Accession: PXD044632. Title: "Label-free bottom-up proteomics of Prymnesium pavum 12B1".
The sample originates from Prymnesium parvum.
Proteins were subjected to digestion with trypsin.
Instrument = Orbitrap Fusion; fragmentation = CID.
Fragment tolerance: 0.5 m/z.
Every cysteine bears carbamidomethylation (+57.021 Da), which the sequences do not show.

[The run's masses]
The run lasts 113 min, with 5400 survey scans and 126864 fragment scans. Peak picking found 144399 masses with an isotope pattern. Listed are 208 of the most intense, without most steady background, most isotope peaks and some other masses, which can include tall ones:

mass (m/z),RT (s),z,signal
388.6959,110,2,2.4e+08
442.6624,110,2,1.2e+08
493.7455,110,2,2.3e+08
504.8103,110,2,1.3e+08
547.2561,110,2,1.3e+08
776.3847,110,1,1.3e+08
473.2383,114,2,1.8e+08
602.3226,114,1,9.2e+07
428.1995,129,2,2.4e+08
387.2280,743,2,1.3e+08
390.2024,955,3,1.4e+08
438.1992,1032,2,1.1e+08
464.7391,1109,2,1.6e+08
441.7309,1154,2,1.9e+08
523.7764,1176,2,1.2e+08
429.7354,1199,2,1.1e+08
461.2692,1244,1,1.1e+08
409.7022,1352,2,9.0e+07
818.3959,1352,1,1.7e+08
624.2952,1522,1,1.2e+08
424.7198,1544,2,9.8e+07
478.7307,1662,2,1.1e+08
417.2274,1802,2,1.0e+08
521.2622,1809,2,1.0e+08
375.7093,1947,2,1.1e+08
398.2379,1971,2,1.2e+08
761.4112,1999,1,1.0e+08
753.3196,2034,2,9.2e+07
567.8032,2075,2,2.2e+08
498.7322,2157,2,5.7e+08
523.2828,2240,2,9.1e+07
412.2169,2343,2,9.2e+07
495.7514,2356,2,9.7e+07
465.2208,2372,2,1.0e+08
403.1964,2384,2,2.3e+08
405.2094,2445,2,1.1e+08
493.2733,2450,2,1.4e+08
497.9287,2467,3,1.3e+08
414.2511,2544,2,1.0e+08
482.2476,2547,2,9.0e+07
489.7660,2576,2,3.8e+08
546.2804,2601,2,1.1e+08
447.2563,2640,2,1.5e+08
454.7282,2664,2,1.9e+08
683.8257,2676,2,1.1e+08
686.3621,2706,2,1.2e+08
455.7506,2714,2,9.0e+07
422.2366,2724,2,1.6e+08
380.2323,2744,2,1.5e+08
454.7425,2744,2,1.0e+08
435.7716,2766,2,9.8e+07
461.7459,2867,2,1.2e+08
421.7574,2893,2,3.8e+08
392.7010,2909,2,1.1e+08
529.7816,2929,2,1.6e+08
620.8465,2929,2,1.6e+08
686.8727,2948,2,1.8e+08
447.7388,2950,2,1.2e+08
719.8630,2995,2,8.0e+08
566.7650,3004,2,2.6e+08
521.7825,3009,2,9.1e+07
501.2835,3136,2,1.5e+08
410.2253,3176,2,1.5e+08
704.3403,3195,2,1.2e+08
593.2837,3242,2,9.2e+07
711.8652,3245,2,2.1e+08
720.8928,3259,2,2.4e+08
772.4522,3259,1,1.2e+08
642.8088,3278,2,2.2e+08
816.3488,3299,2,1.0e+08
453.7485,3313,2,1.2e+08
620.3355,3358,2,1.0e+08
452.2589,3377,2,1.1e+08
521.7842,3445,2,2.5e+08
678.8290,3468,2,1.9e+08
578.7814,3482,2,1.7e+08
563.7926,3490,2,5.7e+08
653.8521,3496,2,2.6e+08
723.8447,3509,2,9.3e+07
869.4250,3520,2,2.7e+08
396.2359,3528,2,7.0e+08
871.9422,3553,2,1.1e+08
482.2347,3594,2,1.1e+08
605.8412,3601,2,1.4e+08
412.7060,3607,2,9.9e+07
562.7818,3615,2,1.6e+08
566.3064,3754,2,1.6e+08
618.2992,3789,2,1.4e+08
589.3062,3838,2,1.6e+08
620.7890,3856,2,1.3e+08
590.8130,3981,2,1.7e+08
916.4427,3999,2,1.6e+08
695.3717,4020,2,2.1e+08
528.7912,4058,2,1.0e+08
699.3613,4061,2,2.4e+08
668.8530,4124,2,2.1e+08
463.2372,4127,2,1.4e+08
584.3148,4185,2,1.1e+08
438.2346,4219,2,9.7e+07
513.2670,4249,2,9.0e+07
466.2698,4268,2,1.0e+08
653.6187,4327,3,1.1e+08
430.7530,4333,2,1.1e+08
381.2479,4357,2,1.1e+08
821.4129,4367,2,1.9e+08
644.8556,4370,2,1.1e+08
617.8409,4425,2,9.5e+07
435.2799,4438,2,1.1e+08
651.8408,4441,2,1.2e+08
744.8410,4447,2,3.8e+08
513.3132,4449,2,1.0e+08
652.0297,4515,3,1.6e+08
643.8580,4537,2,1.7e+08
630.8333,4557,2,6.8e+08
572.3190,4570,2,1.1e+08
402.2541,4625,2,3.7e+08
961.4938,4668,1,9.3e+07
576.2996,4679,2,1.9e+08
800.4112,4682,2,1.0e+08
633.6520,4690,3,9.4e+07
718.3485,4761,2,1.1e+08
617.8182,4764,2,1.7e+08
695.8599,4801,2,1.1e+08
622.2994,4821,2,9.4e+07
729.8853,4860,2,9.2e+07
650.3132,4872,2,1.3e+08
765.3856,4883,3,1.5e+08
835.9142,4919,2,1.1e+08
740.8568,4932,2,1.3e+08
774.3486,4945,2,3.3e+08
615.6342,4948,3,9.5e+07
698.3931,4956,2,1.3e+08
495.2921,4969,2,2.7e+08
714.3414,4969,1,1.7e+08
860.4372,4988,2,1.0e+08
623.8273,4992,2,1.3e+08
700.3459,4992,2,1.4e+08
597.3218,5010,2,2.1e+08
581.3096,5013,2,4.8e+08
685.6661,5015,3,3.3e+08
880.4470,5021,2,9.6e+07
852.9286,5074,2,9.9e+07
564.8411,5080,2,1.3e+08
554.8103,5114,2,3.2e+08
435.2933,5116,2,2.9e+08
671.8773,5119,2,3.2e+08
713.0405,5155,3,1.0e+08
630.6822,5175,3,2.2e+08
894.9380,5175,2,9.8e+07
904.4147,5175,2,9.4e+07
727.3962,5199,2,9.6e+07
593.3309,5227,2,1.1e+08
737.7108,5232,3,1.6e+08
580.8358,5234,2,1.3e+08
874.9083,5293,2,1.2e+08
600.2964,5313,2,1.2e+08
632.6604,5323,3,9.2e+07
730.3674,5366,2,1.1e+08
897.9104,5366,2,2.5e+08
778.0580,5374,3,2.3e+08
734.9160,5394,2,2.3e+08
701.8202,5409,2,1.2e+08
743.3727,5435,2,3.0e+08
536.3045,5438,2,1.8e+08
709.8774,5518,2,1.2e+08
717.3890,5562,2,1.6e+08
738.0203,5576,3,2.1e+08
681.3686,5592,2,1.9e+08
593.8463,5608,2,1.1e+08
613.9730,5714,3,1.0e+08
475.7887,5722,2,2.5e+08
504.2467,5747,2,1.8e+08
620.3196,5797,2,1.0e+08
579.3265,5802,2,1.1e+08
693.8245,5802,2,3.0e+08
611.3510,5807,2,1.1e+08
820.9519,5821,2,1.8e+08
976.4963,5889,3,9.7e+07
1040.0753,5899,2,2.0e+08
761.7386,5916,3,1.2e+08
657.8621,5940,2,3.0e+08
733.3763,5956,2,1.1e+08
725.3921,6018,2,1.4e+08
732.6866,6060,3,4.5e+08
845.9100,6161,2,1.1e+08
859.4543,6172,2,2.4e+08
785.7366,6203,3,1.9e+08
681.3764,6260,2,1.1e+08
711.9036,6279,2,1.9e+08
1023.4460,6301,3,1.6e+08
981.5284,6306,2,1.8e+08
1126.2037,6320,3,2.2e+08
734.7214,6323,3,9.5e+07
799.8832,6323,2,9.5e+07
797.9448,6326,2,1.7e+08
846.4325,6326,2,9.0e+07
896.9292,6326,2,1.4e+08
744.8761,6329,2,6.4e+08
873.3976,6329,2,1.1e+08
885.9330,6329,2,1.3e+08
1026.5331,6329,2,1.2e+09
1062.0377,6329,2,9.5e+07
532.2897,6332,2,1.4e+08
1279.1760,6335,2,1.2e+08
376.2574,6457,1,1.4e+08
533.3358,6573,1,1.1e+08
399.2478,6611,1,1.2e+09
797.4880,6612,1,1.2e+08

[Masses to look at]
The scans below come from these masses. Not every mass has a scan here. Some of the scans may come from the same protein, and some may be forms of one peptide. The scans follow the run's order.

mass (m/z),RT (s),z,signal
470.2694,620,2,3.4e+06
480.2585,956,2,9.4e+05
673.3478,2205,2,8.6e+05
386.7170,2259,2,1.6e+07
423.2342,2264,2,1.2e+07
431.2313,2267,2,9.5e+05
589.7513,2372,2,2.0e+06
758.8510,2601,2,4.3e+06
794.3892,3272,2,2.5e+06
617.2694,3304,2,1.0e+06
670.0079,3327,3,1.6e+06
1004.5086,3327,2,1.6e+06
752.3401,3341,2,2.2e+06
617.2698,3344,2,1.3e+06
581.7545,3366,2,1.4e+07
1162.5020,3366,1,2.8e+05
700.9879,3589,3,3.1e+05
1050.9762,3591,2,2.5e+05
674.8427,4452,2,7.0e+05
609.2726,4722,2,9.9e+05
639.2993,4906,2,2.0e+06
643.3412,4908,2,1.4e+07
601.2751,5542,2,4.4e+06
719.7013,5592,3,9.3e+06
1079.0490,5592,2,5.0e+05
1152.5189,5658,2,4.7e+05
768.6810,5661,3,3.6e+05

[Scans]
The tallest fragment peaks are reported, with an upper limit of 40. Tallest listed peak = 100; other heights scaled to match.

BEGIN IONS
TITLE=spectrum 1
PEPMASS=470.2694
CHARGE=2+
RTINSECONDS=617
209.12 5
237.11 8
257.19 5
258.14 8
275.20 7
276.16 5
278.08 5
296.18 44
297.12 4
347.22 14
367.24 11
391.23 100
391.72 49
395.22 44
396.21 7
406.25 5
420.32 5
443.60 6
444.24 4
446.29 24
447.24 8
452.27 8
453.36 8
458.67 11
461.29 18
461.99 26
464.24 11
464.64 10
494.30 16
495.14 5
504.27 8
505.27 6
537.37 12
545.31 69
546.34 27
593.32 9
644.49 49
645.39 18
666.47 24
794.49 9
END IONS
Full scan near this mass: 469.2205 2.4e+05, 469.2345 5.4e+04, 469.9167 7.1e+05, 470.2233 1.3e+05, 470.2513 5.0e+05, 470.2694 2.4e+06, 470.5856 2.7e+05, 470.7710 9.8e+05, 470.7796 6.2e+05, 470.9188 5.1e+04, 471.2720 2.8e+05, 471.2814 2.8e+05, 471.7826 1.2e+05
ID: TGHVVVATR, probability 0.99
Source protein: AAA+ ATPase domain-containing protein (AB1Y20_006313, A0AB34J2D3)
Assignments:
391.23 → y7++
545.31 → y5+
644.49 → y6+
296.18 → b3+
395.22 → b4+
546.34 → y5+ M+1
446.29 → y4+
645.39 → y6+ M+1
461.29 → parent-H2O++
494.30 → b5+
347.22 → y3+
367.24 → a4+
593.32 → b6+
258.14 → y2-H2O+
447.24 → y4+ M+1
396.21 → b4+ M+1
278.08 → b3-H2O+
495.14 → b5+ M+1
276.16 → y2+

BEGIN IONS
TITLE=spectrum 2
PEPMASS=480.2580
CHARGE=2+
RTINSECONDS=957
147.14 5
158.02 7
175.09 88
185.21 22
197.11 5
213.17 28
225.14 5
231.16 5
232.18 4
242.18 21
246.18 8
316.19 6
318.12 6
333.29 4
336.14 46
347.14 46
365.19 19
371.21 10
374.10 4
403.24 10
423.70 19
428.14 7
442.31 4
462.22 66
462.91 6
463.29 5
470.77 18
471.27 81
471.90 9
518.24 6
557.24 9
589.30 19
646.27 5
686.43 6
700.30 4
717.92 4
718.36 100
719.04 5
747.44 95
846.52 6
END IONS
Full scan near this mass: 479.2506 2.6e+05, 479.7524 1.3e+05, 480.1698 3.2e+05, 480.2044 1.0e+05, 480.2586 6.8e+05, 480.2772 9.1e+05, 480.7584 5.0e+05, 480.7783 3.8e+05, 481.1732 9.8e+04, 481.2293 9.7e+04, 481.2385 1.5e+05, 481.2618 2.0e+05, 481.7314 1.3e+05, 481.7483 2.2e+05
ID: LKEADVER, probability 0.99
Source protein: AAA+ ATPase domain-containing protein (AB1Y20_006313, A0AB34J2D3)
Assignments:
718.36 → y6+
175.09 → y1+
471.27 → parent-H2O++
242.18 → b2+
423.70 → y7++
589.30 → y5+
403.24 → y3+
371.21 → b3+
557.24 → b5+
158.02 → y1-NH3+
518.24 → y4+
846.52 → y7+
225.14 → b2-NH3+
442.31 → b4+
700.30 → y6-H2O+

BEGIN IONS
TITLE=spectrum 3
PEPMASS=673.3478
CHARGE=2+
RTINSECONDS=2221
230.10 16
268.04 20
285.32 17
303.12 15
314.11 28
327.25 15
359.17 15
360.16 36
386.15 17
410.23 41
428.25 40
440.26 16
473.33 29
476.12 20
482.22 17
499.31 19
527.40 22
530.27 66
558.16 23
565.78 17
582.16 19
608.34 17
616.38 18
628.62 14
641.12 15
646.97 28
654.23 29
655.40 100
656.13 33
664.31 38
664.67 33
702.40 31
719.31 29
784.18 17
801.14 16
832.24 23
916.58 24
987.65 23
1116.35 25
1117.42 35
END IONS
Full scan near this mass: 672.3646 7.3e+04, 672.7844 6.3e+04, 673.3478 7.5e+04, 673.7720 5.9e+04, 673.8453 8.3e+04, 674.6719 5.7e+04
ID: none found

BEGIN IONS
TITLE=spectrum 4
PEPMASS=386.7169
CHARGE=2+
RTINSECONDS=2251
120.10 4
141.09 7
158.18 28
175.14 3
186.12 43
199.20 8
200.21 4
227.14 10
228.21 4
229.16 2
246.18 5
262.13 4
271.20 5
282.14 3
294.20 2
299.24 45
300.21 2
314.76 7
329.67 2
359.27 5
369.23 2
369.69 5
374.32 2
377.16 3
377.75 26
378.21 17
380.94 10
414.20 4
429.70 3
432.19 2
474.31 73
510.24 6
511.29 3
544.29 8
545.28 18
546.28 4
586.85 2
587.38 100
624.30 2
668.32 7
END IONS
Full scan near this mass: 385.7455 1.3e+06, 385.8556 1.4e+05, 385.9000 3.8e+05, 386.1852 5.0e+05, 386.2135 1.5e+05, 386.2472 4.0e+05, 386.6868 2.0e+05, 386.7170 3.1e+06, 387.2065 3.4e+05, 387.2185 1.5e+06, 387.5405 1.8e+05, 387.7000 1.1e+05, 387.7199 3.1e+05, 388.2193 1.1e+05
ID: NAIDLAR, probability 0.99
Source protein: AAA+ ATPase domain-containing protein (AB1Y20_006313, A0AB34J2D3)
Assignments:
587.38 → y5+
474.31 → y4+
299.24 → b3+
186.12 → b2+
158.18 → a2+ or y1-NH3+
377.75 → parent-H2O++
510.24 → b5-NH3+
271.20 → a3+
359.27 → y3+
246.18 → y2+
414.20 → b4+
175.14 → y1+
282.14 → b3-NH3+
294.20 → y5++

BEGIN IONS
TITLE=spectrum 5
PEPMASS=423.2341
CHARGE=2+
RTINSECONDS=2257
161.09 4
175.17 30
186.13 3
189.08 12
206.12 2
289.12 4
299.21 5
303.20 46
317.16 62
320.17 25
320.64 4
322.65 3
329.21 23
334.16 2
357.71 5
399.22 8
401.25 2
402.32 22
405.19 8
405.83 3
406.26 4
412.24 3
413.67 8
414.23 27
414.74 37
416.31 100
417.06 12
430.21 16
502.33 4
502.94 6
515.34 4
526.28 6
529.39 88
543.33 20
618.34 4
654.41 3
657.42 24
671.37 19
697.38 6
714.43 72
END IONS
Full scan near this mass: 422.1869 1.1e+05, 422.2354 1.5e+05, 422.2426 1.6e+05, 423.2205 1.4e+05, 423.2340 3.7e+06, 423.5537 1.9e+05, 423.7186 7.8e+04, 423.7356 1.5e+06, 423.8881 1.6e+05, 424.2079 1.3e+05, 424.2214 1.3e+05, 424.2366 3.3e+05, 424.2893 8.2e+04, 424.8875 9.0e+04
ID: MGQILQR, probability 0.99
Source protein: AAA+ ATPase domain-containing protein (AB1Y20_006313, A0AB34J2D3)
Assignments:
416.31 → y3+
529.39 → y4+
714.43 → y6+
317.16 → b3+
303.20 → y2+
175.17 → y1+
414.23 → parent-H2O++
657.42 → y5+
329.21 → y5++
543.33 → b5+
671.37 → b6+
430.21 → b4+
189.08 → b2+
399.22 → y3-NH3+
697.38 → y6-NH3+
526.28 → b5-NH3+
299.21 → b3-H2O+
357.71 → y6++
289.12 → a3+
515.34 → a5+
161.09 → a2+
654.41 → b6-NH3+
412.24 → b4-H2O+

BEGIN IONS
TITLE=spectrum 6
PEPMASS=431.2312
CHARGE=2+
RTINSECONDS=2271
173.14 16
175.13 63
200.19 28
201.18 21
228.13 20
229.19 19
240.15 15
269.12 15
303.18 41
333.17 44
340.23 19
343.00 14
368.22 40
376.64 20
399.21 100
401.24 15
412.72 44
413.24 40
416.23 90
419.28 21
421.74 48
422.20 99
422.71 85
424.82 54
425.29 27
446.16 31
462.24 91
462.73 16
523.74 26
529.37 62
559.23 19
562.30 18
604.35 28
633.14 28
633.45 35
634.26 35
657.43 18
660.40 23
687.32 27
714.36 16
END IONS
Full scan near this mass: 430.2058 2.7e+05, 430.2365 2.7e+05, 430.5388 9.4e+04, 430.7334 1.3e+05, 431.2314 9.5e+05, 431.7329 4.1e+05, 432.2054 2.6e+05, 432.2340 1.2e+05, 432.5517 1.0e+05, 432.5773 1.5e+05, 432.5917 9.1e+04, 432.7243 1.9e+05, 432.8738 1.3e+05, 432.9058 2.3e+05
Against scan 5, the neutral mass is about 15.99 Da heavier. Shared peaks include that scan's y1+, y2+, y3+, y4+, y5+ and y6+. Shifted by that mass: scan 5's b3+ to 333.17, b4+ to 446.16, b5+ to 559.23, b6+ to 687.32.
ID: M[Oxidation]GQILQR, probability 0.99
Source protein: AAA+ ATPase domain-containing protein (AB1Y20_006313, A0AB34J2D3)
Assignments:
422.20 → parent-H2O++
416.23 → y3+
175.13 → y1+
529.37 → y4+
333.17 → b3+
303.18 → y2+
446.16 → b4+
687.32 → b6+
559.23 → b5+
657.43 → y5+
714.36 → y6+

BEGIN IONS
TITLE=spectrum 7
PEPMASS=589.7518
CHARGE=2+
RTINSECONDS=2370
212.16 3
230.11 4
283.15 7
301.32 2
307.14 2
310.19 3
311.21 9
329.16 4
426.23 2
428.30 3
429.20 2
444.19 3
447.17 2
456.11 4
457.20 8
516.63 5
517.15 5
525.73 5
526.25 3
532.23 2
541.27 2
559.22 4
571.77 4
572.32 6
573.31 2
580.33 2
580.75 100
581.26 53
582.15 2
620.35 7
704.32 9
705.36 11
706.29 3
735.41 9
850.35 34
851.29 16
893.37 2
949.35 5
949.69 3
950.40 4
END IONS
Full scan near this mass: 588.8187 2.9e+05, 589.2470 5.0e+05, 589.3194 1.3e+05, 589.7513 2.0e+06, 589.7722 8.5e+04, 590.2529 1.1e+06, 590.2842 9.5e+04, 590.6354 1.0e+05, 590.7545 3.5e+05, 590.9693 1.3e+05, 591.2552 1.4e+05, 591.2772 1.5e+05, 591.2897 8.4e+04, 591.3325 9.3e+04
ID: AGTVDDYM[Oxidation]YK, probability 0.99
Source protein: AAA+ ATPase domain-containing protein (AB1Y20_006313, A0AB34J2D3)
Assignments:
580.75 → parent-H2O++
850.35 → y6+
704.32 → b7-H2O+
735.41 → y5+
311.21 → b4-H2O+
457.20 → y3+
620.35 → y4+
949.35 → y7+
525.73 → y8++
329.16 → b4+
230.11 → b3+
559.22 → b6+
212.16 → b3-H2O+
444.19 → b5+
310.19 → y2+
541.27 → b6-H2O+
301.32 → a4+
426.23 → b5-H2O+

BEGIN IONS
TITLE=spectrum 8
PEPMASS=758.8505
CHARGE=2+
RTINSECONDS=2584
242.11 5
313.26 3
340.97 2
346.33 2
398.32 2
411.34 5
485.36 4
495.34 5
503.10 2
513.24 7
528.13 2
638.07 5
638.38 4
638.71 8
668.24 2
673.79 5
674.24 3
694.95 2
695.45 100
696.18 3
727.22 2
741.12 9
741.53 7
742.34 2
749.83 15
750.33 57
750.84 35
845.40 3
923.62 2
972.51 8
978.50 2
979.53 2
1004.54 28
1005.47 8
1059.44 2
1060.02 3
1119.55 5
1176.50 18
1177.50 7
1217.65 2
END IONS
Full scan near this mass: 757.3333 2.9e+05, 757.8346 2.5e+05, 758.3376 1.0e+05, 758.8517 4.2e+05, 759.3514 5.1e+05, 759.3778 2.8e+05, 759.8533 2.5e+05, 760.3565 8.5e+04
ID: GIAVGDPCTDNAAQK, probability 0.90
Source protein: Carboxypeptidase (AB1Y20_006105, A0AB34J3N0)
Assignments:
750.33 → parent-H2O++
750.84 → parent-NH3++
1004.54 → y9+
1176.50 → y11+
1005.47 → y9+ M+1
1177.50 → y11+ M+1
495.34 → b6-H2O+
673.79 → y13++
242.11 → b3+
1119.55 → y10+
638.38 → y12++
485.36 → a6+
313.26 → a4+
346.33 → y3+
398.32 → b5+

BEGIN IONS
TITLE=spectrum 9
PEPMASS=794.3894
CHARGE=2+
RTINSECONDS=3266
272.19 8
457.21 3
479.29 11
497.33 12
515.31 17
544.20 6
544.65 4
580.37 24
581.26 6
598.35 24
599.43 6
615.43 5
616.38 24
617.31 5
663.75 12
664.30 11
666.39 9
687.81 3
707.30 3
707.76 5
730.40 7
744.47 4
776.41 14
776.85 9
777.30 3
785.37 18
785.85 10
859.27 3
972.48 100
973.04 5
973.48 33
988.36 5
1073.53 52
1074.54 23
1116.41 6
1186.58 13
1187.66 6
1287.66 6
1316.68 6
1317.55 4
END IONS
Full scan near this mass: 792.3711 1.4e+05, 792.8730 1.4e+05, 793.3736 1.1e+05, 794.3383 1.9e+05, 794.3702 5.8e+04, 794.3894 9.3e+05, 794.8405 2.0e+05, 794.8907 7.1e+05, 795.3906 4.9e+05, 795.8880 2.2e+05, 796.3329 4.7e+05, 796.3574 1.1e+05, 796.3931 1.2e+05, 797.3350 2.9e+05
ID: AAASTLTPMEASGGAPR, probability 0.99
Source protein: Uncharacterized protein (AB1Y20_012930, A0AB34IMR4)
Assignments:
972.48 → y10+
1073.53 → y11+
616.38 → b7+
598.35 → b7-H2O+ or y7-NH3+
1074.54 → y11+ M+1
785.37 → parent-H2O++
515.31 → b6+
1186.58 → y12+
497.33 → b6-H2O+
272.19 → y2+
1316.68 → b15+
1287.66 → y13+
544.20 → y6+
1187.66 → y12+ M+1
617.31 → b7+ M+1
615.43 → y7+
1317.55 → b15+ M+1
744.47 → y8+
687.81 → y14++
457.21 → y5+

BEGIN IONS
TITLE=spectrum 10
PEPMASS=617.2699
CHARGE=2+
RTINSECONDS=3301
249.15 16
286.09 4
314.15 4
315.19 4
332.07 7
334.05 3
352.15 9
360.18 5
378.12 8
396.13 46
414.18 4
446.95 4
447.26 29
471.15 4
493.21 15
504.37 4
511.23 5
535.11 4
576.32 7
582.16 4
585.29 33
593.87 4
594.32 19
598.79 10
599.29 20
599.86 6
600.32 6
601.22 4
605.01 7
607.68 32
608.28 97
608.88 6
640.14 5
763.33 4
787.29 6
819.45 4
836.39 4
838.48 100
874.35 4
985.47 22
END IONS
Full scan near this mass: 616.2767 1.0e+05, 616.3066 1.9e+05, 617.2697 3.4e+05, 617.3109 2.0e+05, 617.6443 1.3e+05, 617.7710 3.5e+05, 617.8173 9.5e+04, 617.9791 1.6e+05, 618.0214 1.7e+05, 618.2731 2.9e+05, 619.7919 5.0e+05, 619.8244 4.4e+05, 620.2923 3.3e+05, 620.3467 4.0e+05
ID: M[Oxidation]TM[Oxidation]PFFSNAR, probability 0.99
Source protein: AAA+ ATPase domain-containing protein (AB1Y20_006313, A0AB34J2D3)
Assignments:
838.48 → y7+
608.28 → parent-H2O++
396.13 → b3+
447.26 → y4+
985.47 → y8+
594.32 → y5+
249.15 → b2+
493.21 → b4+
378.12 → b3-H2O+
576.32 → y5-H2O+
787.29 → b6+
360.18 → y3+
640.14 → b5+
874.35 → b7+

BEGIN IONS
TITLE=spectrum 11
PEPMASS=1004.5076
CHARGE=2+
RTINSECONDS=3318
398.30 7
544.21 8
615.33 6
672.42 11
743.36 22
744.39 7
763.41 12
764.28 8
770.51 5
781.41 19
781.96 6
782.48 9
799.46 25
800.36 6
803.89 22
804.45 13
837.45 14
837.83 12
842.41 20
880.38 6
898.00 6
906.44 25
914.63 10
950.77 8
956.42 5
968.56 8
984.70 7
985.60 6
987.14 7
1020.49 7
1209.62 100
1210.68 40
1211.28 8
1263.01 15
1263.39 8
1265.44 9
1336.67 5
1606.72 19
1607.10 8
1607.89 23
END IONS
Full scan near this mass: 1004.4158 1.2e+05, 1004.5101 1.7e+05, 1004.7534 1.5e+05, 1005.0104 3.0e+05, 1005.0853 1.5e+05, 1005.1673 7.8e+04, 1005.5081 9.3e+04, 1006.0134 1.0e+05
ID: AAASTPSNVPQAAVAGAGSGAPR, probability 0.90
Source protein: Uncharacterized protein (AB1Y20_012930, A0AB34IMR4)
Assignments:
1209.62 → y14+
1210.68 → y14+ M+1
799.46 → b9+
803.89 → y18++
743.36 → y9+
842.41 → y10+
781.41 → b9-H2O+
1606.72 → y18+
672.42 → y8+
1265.44 → b14+
544.21 → y6+
984.70 → y12+
744.39 → y9+ M+1
800.36 → b9+ M+1
898.00 → y20++
985.60 → y12+ M+1
615.33 → y7+
1336.67 → b15+

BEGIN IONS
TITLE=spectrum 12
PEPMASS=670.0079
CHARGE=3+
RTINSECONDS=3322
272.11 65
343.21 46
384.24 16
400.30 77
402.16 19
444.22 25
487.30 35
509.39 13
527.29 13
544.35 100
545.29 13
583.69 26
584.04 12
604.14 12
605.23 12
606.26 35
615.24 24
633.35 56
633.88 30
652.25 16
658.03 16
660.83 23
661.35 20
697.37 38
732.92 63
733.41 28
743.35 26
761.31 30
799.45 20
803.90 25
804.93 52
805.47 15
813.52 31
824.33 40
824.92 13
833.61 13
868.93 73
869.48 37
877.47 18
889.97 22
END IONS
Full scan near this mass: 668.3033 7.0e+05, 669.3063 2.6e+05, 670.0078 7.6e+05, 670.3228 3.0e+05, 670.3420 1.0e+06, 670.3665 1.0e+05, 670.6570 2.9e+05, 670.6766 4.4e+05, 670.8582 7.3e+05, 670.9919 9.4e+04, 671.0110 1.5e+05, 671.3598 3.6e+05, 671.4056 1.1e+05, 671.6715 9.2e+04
The same neutral mass as scan 11, in a different charge state and at about the same time. Shared peaks include scan 11's b9+, y6+, y7+, y9+ and y18++.
ID: AAASTPSNVPQAAVAGAGSGAPR, probability 0.90
Source protein: Uncharacterized protein (AB1Y20_012930, A0AB34IMR4)
Assignments:
544.35 → y6+
400.30 → y4+
868.93 → b21++
272.11 → y2+
732.92 → b17++
633.35 → b14++
804.93 → b19++
343.21 → y3+
697.37 → b16++
487.30 → y5+
761.31 → b18++
743.35 → y9+
583.69 → b13++
803.90 → y18++
615.24 → y7+
799.45 → b9+
402.16 → b5+
384.24 → b5-H2O+
545.29 → y6+ M+1
833.61 → b20++
527.29 → y6-NH3+

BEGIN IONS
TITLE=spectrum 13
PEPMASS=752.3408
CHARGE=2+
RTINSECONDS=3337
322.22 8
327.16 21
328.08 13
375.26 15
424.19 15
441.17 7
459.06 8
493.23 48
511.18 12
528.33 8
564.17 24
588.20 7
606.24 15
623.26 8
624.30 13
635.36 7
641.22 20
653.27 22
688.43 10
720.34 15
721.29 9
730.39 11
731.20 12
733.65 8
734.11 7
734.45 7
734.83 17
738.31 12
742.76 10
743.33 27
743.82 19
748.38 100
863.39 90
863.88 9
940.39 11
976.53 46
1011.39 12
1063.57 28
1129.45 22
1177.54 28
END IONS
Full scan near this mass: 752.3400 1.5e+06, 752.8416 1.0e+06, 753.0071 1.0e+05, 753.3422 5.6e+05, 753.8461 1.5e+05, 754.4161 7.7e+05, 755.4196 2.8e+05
ID: GPGDNSLDP[Oxidation]AAGNFR, probability 0.90
Source protein: AAA+ ATPase domain-containing protein (AB1Y20_006313, A0AB34J2D3)
Assignments:
748.38 → y7+
863.39 → y8+
493.23 → y4+
976.53 → y9+
1063.57 → y10+
1177.54 → y11+
743.33 → parent-H2O++
564.17 → y5+
327.16 → b4+
641.22 → b7+
424.19 → b5-NH3+
624.30 → b7-NH3+
511.18 → b6-NH3+
1011.39 → b11+
738.31 → b8-H2O+
730.39 → y7-H2O+
940.39 → b10+
528.33 → b6+
322.22 → y2+
623.26 → b7-H2O+
441.17 → b5+
635.36 → y6+

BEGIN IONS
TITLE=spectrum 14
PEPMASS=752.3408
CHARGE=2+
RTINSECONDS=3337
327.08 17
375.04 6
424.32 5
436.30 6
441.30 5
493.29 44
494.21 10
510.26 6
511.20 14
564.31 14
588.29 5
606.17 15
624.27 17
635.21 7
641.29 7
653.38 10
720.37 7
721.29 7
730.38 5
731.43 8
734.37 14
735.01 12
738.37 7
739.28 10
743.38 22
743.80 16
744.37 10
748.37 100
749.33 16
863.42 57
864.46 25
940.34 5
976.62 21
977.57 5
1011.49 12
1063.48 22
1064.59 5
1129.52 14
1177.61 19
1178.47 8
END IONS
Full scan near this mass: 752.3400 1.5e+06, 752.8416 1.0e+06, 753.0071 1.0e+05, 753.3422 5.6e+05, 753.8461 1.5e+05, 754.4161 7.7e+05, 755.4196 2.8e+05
Same precursor as scan 13 and at about the same time. The peaks in common include that scan's y4+, y5+, y6+, y7+, y8+, y9+, y10+ and y11+.
ID: GPGDNSLDP[Oxidation]AAGNFR, probability 0.90
Source protein: AAA+ ATPase domain-containing protein (AB1Y20_006313, A0AB34J2D3)
Assignments:
748.37 → y7+
863.42 → y8+
493.29 → y4+
864.46 → y8+ M+1
1063.48 → y10+
743.38 → parent-H2O++
976.62 → y9+
1177.61 → y11+
624.27 → b7-NH3+
327.08 → b4+
749.33 → y7+ M+1
511.20 → b6-NH3+
564.31 → y5+
1011.49 → b11+
739.28 → b8-NH3+
494.21 → y4+ M+1
731.43 → y7-NH3+
1178.47 → y11+ M+1
738.37 → b8-H2O+
641.29 → b7+
635.21 → y6+
436.30 → y3+
510.26 → b6-H2O+
940.34 → b10+
977.57 → y9+ M+1
730.38 → y7-H2O+
441.30 → b5+
1064.59 → y10+ M+1

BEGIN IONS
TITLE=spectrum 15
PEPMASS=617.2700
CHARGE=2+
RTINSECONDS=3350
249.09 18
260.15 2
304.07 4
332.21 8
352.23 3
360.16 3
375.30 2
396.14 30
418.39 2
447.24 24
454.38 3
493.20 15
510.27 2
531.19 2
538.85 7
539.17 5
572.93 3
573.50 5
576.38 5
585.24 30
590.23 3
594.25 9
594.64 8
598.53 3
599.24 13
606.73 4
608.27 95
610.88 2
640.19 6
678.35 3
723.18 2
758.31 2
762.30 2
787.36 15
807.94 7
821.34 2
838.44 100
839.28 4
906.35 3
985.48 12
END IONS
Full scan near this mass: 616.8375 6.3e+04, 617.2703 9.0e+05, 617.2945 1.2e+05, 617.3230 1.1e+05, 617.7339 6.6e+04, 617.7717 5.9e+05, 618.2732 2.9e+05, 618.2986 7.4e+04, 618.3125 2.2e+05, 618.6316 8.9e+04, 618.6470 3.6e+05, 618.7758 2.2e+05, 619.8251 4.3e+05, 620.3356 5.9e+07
Same precursor as scan 10. The peaks in common include that scan's b4+, b5+, b6+, y3+, y4+, y5+, y7+ and y8+.
ID: M[Oxidation]TM[Oxidation]PFFSNAR, probability 0.99
Source protein: AAA+ ATPase domain-containing protein (AB1Y20_006313, A0AB34J2D3)
Assignments:
838.44 → y7+
608.27 → parent-H2O++
396.14 → b3+
447.24 → y4+
249.09 → b2+
493.20 → b4+
787.36 → b6+
985.48 → y8+
594.25 → y5+
640.19 → b5+
576.38 → y5-H2O+
839.28 → y7+ M+1
360.16 → y3+
821.34 → y7-NH3+

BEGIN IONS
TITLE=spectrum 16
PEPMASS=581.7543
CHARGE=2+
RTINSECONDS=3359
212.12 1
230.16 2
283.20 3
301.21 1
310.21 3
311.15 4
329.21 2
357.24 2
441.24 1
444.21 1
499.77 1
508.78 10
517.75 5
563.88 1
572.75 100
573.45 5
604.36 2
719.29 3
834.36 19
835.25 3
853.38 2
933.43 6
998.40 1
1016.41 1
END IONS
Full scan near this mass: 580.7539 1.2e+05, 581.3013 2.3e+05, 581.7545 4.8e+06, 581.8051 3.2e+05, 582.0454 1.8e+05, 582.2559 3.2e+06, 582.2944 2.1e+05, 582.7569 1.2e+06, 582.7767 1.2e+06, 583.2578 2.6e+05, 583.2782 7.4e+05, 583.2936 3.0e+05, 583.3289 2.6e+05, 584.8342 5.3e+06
Relative to scan 7, this peptide measures about 16.00 Da lighter. The peaks in common include that scan's b3+, b4+, b5+ and y2+. Moved by the same mass: scan 7's y3+ to 441.24, y4+ to 604.36, y5+ to 719.29, y6+ to 834.36, y7+ to 933.43.
ID: AGTVDDYMYK, probability 0.99
Source protein: AAA+ ATPase domain-containing protein (AB1Y20_006313, A0AB34J2D3)
Assignments:
572.75 → parent-H2O++
834.36 → y6+
508.78 → y8-H2O++
933.43 → y7+
517.75 → y8++
311.15 → b4-H2O+
310.21 → y2+
719.29 → y5+
835.25 → y6+ M+1
329.21 → b4+
604.36 → y4+
230.16 → b3+
853.38 → b8+
212.12 → b3-H2O+
998.40 → b9-H2O+
441.24 → y3+
444.21 → b5+

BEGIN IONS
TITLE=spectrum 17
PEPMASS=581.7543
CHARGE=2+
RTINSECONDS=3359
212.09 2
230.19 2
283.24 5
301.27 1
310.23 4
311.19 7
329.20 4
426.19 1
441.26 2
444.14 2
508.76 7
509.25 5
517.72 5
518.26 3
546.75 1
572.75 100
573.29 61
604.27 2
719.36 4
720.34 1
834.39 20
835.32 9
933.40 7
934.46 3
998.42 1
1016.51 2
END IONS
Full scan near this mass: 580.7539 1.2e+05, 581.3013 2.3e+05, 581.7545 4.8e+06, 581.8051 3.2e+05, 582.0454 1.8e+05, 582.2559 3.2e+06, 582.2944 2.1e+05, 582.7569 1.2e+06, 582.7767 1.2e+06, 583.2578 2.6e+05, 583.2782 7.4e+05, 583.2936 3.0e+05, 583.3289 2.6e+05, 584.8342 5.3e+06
The same precursor as scan 16 and at about the same time. The peaks in common include that scan's b4+, y2+, y3+, y4+, y5+, y6+, y7+ and y8++.
ID: AGTVDDYMYK, probability 0.99
Source protein: AAA+ ATPase domain-containing protein (AB1Y20_006313, A0AB34J2D3)
Assignments:
572.75 → parent-H2O++
834.39 → y6+
835.32 → y6+ M+1
933.40 → y7+
311.19 → b4-H2O+
517.72 → y8++
719.36 → y5+
310.23 → y2+
329.20 → b4+
934.46 → y7+ M+1
604.27 → y4+
230.19 → b3+
441.26 → y3+
301.27 → a4+
998.42 → b9-H2O+
720.34 → y5+ M+1

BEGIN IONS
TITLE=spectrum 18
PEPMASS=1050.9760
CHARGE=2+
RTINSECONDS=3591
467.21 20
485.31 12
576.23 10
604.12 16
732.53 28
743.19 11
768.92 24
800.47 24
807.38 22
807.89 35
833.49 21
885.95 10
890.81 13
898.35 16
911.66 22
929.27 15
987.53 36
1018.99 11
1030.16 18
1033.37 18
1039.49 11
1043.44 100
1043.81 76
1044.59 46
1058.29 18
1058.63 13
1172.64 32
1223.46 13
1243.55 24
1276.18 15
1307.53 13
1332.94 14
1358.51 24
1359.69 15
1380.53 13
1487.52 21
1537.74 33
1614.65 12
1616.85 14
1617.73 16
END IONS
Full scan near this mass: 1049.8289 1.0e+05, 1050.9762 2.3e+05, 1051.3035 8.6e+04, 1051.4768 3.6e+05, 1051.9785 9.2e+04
ID: AAAAAEEEDAEPLTQAEQEK, probability 0.90
Source protein: Uncharacterized protein (AB1Y20_006181, A0AB34J3F5)
Assignments:
1043.44 → y9+
1172.64 → y10+
1243.55 → y11+
1358.51 → y12+
833.49 → y7+
1487.52 → y13+
467.21 → b6-H2O+
1058.29 → b11+
604.12 → y5+
1617.73 → y14+ M+1
1359.69 → y12+ M+1
929.27 → b10+
1616.85 → y14+
485.31 → b6+
743.19 → b8+

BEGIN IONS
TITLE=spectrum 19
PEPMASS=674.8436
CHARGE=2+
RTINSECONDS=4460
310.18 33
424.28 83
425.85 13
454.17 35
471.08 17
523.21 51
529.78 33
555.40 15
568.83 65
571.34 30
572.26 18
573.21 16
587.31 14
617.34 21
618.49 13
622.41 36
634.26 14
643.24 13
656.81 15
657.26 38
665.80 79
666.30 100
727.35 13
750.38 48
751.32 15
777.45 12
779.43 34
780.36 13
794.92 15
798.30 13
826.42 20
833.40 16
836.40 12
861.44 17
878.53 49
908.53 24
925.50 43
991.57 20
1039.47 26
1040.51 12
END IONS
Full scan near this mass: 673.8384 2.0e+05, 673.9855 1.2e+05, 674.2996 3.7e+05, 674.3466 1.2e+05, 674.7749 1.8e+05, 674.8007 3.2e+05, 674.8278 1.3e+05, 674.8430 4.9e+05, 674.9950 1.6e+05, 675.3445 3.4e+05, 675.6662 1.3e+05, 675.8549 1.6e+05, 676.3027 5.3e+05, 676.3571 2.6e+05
ID: unidentified

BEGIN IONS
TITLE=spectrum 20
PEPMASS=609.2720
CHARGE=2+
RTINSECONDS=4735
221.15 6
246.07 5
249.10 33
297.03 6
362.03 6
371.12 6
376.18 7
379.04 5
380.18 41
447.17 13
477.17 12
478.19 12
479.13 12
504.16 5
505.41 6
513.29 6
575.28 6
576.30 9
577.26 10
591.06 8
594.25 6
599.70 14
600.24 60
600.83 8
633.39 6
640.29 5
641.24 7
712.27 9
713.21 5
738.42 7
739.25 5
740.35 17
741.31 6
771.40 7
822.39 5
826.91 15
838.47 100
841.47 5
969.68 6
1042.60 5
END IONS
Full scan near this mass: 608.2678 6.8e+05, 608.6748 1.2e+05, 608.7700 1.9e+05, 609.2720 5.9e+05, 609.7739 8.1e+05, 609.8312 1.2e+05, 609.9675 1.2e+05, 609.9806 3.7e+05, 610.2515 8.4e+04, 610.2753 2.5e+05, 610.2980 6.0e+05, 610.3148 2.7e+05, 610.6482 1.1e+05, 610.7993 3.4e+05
Against scan 10, this peptide measures about 16.00 Da lighter. Recurring here: that scan's b2+, y4+, y5+ and y7+. Moved by the same mass: scan 10's b3+ to 380.18, b4+ to 477.17, b6+ to 771.40.
ID: M[Oxidation]TMPFFSNAR, probability 0.98
Source protein: AAA+ ATPase domain-containing protein (AB1Y20_006313, A0AB34J2D3)
Assignments:
838.47 → y7+
600.24 → parent-H2O++
380.18 → b3+
249.10 → b2+
447.17 → y4+
477.17 → b4+
577.26 → y5-NH3+
576.30 → y5-H2O+
771.40 → b6+
221.15 → a2+
594.25 → y5+
246.07 → y2+

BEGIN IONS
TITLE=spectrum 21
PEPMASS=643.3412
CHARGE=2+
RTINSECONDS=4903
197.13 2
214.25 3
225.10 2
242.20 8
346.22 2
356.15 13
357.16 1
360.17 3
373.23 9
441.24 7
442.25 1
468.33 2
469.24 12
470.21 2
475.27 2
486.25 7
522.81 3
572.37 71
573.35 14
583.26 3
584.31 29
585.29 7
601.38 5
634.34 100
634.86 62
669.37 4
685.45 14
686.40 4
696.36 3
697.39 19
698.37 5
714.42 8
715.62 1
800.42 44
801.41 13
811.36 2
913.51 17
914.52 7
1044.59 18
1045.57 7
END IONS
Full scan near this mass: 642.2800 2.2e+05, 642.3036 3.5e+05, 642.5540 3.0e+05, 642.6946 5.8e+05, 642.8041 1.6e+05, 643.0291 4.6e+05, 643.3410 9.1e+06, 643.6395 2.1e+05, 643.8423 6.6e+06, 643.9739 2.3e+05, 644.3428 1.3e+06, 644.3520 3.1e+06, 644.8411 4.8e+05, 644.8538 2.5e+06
ID: QLMIDIPEAQK, probability 0.99
Source protein: AAA+ ATPase domain-containing protein (AB1Y20_006313, A0AB34J2D3)
Assignments:
634.34 → parent-H2O++
572.37 → y5+
800.42 → y7+
584.31 → b5-NH3+
697.39 → b6-NH3+
1044.59 → y9+
913.51 → y8+
685.45 → y6+
573.35 → y5+ M+1
356.15 → b3-NH3+
801.41 → y7+ M+1
469.24 → b4-NH3+
373.23 → b3+
714.42 → b6+
242.20 → b2+
585.29 → b5-NH3+ M+1
1045.57 → y9+ M+1
914.52 → y8+ M+1
486.25 → b4+
698.37 → b6-NH3+ M+1
601.38 → b5+
214.25 → a2+
583.26 → b5-H2O+
522.81 → y9++
696.36 → b6-H2O+
346.22 → y3+
470.21 → b4-NH3+ M+1
475.27 → y4+
468.33 → b4-H2O+
225.10 → b2-NH3+
357.16 → b3-NH3+ M+1

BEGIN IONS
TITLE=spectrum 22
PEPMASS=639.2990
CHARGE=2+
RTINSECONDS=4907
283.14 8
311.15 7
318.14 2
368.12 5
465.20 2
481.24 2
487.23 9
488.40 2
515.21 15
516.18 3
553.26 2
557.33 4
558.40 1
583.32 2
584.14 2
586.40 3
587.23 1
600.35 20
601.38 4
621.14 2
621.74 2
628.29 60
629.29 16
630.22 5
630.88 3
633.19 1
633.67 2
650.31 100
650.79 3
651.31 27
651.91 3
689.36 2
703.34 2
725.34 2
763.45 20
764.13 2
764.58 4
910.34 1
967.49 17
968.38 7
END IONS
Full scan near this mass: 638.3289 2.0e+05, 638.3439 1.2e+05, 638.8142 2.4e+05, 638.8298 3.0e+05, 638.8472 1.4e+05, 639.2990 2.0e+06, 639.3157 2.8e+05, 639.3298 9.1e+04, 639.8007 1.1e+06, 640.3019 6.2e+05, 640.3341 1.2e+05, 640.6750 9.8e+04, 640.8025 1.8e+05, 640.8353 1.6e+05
ID: FYGFIPGM[Oxidation]SSR, probability 0.99
Source protein: AAA+ ATPase domain-containing protein (AB1Y20_006313, A0AB34J2D3)
Assignments:
650.31 → y6+
628.29 → b5+
763.45 → y7+
600.35 → a5+
967.49 → y9+
629.29 → b5+ M+1
515.21 → b4+
487.23 → a4+
283.14 → a2+
968.38 → y9+ M+1
311.15 → b2+
368.12 → b3+
516.18 → b4+ M+1
725.34 → b6+

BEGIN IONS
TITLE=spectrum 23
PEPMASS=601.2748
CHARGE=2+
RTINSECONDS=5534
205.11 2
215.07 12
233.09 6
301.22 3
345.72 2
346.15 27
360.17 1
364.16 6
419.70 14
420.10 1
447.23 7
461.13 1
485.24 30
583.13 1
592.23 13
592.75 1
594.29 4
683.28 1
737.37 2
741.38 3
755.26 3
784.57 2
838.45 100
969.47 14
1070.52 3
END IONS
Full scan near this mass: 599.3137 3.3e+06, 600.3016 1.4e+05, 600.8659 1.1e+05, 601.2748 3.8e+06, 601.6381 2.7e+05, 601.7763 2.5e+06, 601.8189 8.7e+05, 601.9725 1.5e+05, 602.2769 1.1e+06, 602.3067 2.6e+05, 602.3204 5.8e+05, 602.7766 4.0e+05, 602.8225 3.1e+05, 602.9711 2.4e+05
Relative to scan 20, this peptide measures about 15.99 Da lighter. Recurring here: scan 20's y4+, y5+ and y7+. Shifted by that mass: scan 20's b2+ to 233.09, b3+ to 364.16, b6+ to 755.26.
ID: MTMPFFSNAR, probability 0.99
Source protein: AAA+ ATPase domain-containing protein (AB1Y20_006313, A0AB34J2D3)
Assignments:
838.45 → y7+
485.24 → y8++
346.15 → b3-H2O+
969.47 → y8+
419.70 → y7++
592.23 → parent-H2O++
215.07 → b2-H2O+
447.23 → y4+
233.09 → b2+
364.16 → b3+
594.29 → y5+
741.38 → y6+
1070.52 → y9+
755.26 → b6+
205.11 → a2+
737.37 → b6-H2O+
360.17 → y3+

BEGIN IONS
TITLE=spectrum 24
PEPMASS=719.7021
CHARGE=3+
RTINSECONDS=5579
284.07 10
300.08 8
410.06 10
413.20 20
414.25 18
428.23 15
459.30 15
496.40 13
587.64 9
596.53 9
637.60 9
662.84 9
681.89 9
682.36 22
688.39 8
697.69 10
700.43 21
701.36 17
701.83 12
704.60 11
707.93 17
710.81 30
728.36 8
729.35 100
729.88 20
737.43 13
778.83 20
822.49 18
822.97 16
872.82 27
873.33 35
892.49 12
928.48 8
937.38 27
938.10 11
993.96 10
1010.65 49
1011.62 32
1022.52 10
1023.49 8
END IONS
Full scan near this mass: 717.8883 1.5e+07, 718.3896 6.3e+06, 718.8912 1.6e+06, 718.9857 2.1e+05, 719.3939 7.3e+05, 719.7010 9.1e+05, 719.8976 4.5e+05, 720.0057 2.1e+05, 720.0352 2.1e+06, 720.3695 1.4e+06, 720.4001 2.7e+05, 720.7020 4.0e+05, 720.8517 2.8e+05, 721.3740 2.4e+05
ID: LGLETSVPSLHMGFTGAPGTGK, probability 0.99
Source protein: AAA+ ATPase domain-containing protein (AB1Y20_006313, A0AB34J2D3)
Assignments:
729.35 → y15++
873.33 → y18++
937.38 → y19++
682.36 → b7-H2O+ or y21+++
700.43 → b7+
413.20 → b4+
778.83 → y16++
822.49 → y17++
459.30 → y5+
496.40 → b5-H2O+
892.49 → y10+
993.96 → y20++
1022.52 → y21++
284.07 → b3+
637.60 → y13++
688.39 → y8+

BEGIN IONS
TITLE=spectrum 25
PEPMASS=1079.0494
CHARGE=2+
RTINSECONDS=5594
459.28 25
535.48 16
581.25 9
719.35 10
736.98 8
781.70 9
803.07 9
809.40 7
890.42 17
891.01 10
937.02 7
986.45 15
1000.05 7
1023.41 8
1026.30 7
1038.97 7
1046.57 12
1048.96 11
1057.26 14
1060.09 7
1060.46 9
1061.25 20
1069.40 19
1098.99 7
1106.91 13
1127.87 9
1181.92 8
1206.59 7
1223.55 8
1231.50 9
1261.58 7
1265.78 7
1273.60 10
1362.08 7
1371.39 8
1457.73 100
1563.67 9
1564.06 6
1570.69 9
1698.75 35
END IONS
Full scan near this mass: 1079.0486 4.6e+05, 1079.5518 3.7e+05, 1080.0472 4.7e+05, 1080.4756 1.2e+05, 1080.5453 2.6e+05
ID: LGLETSVPSLHMGFTGAPGTGK, probability 0.90
Source protein: AAA+ ATPase domain-containing protein (AB1Y20_006313, A0AB34J2D3)
Assignments:
1457.73 → y15+
1698.75 → b17+
459.28 → y5+
1273.60 → y13+
581.25 → y12++
1570.69 → b15+
1023.41 → y11+
1265.78 → b12+

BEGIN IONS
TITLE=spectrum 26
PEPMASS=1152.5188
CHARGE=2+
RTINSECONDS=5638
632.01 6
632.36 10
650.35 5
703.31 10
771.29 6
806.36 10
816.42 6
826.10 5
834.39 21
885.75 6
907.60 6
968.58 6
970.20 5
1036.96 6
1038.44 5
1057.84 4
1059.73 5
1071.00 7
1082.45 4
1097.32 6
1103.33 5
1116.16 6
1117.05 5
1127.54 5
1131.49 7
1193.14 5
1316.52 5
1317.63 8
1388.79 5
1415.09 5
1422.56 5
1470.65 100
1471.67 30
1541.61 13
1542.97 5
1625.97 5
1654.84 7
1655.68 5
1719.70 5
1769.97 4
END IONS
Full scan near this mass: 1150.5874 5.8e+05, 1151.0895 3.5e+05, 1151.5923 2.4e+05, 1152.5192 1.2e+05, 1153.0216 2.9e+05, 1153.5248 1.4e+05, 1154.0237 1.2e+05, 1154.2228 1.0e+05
ID: ELEYDLAPGAEEAM[Oxidation]LAYM[Oxidation]QK, probability 0.99
Source protein: AAA+ ATPase domain-containing protein (AB1Y20_006313, A0AB34J2D3)
Assignments:
1470.65 → y13+
1471.67 → y13+ M+1
834.39 → b7+
1541.61 → y14+
806.36 → a7+
632.36 → b5-H2O+
1317.63 → b12+
1654.84 → y15+
816.42 → b7-H2O+
771.29 → y14++
1388.79 → b13+
1059.73 → b10+
1316.52 → y11+
650.35 → b5+
1655.68 → y15+ M+1
1719.70 → b16+
1769.97 → y16+

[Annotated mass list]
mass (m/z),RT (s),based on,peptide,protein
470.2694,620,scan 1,TGHVVVATR,AAA+ ATPase domain-containing protein (A0AB34J2D3)
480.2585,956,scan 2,LKEADVER,AAA+ ATPase domain-containing protein (A0AB34J2D3)
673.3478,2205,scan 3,unassigned,-
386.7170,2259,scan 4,NAIDLAR,AAA+ ATPase domain-containing protein (A0AB34J2D3)
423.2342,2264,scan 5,MGQILQR,AAA+ ATPase domain-containing protein (A0AB34J2D3)
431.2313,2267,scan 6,M[Oxidation]GQILQR,AAA+ ATPase domain-containing protein (A0AB34J2D3)
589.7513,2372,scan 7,AGTVDDYM[Oxidation]YK,AAA+ ATPase domain-containing protein (A0AB34J2D3)
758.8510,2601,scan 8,GIAVGDPCTDNAAQK,Carboxypeptidase (A0AB34J3N0)
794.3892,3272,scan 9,AAASTLTPMEASGGAPR,Uncharacterized protein (A0AB34IMR4)
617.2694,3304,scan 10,M[Oxidation]TM[Oxidation]PFFSNAR,AAA+ ATPase domain-containing protein (A0AB34J2D3)
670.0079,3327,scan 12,AAASTPSNVPQAAVAGAGSGAPR,Uncharacterized protein (A0AB34IMR4)
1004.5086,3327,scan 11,AAASTPSNVPQAAVAGAGSGAPR,Uncharacterized protein (A0AB34IMR4)
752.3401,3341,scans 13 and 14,GPGDNSLDP[Oxidation]AAGNFR,AAA+ ATPase domain-containing protein (A0AB34J2D3)
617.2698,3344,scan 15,M[Oxidation]TM[Oxidation]PFFSNAR,AAA+ ATPase domain-containing protein (A0AB34J2D3)
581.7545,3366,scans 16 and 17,AGTVDDYMYK,AAA+ ATPase domain-containing protein (A0AB34J2D3)
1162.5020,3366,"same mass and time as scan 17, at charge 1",AGTVDDYMYK,AAA+ ATPase domain-containing protein (A0AB34J2D3)
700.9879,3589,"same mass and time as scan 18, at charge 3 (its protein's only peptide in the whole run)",AAAAAEEEDAEPLTQAEQEK,Uncharacterized protein (A0AB34J3F5) (rests on one peptide)
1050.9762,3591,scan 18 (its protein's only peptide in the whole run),AAAAAEEEDAEPLTQAEQEK,Uncharacterized protein (A0AB34J3F5) (rests on one peptide)
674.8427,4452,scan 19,unassigned,-
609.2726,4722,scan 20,M[Oxidation]TMPFFSNAR,AAA+ ATPase domain-containing protein (A0AB34J2D3)
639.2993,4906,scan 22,FYGFIPGM[Oxidation]SSR,AAA+ ATPase domain-containing protein (A0AB34J2D3)
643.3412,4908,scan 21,QLMIDIPEAQK,AAA+ ATPase domain-containing protein (A0AB34J2D3)
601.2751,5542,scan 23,MTMPFFSNAR,AAA+ ATPase domain-containing protein (A0AB34J2D3)
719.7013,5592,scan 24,LGLETSVPSLHMGFTGAPGTGK,AAA+ ATPase domain-containing protein (A0AB34J2D3)
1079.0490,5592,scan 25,LGLETSVPSLHMGFTGAPGTGK,AAA+ ATPase domain-containing protein (A0AB34J2D3)
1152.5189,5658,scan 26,ELEYDLAPGAEEAM[Oxidation]LAYM[Oxidation]QK,AAA+ ATPase domain-containing protein (A0AB34J2D3)
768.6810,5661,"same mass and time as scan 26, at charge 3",ELEYDLAPGAEEAM[Oxidation]LAYM[Oxidation]QK,AAA+ ATPase domain-containing protein (A0AB34J2D3)

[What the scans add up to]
- Scans 1, 2, 4, 5, 6, 7, 10, 13, 14, 15, 16, 17, 20, 21, 22, 23, 24, 25 and 26: 11 peptides of AAA+ ATPase domain-containing protein (AB1Y20_006313, A0AB34J2D3). These scans cover residues 48-62, 68-75, 101-121, 161-182, 189-195, 201-209, 286-296, 321-340, 342-351 and 355-361 of its 413 residues.
- Scans 9, 11 and 12: 2 peptides of Uncharacterized protein (AB1Y20_012930, A0AB34IMR4). These scans cover residues 269-285 and 478-500 of its 976 residues.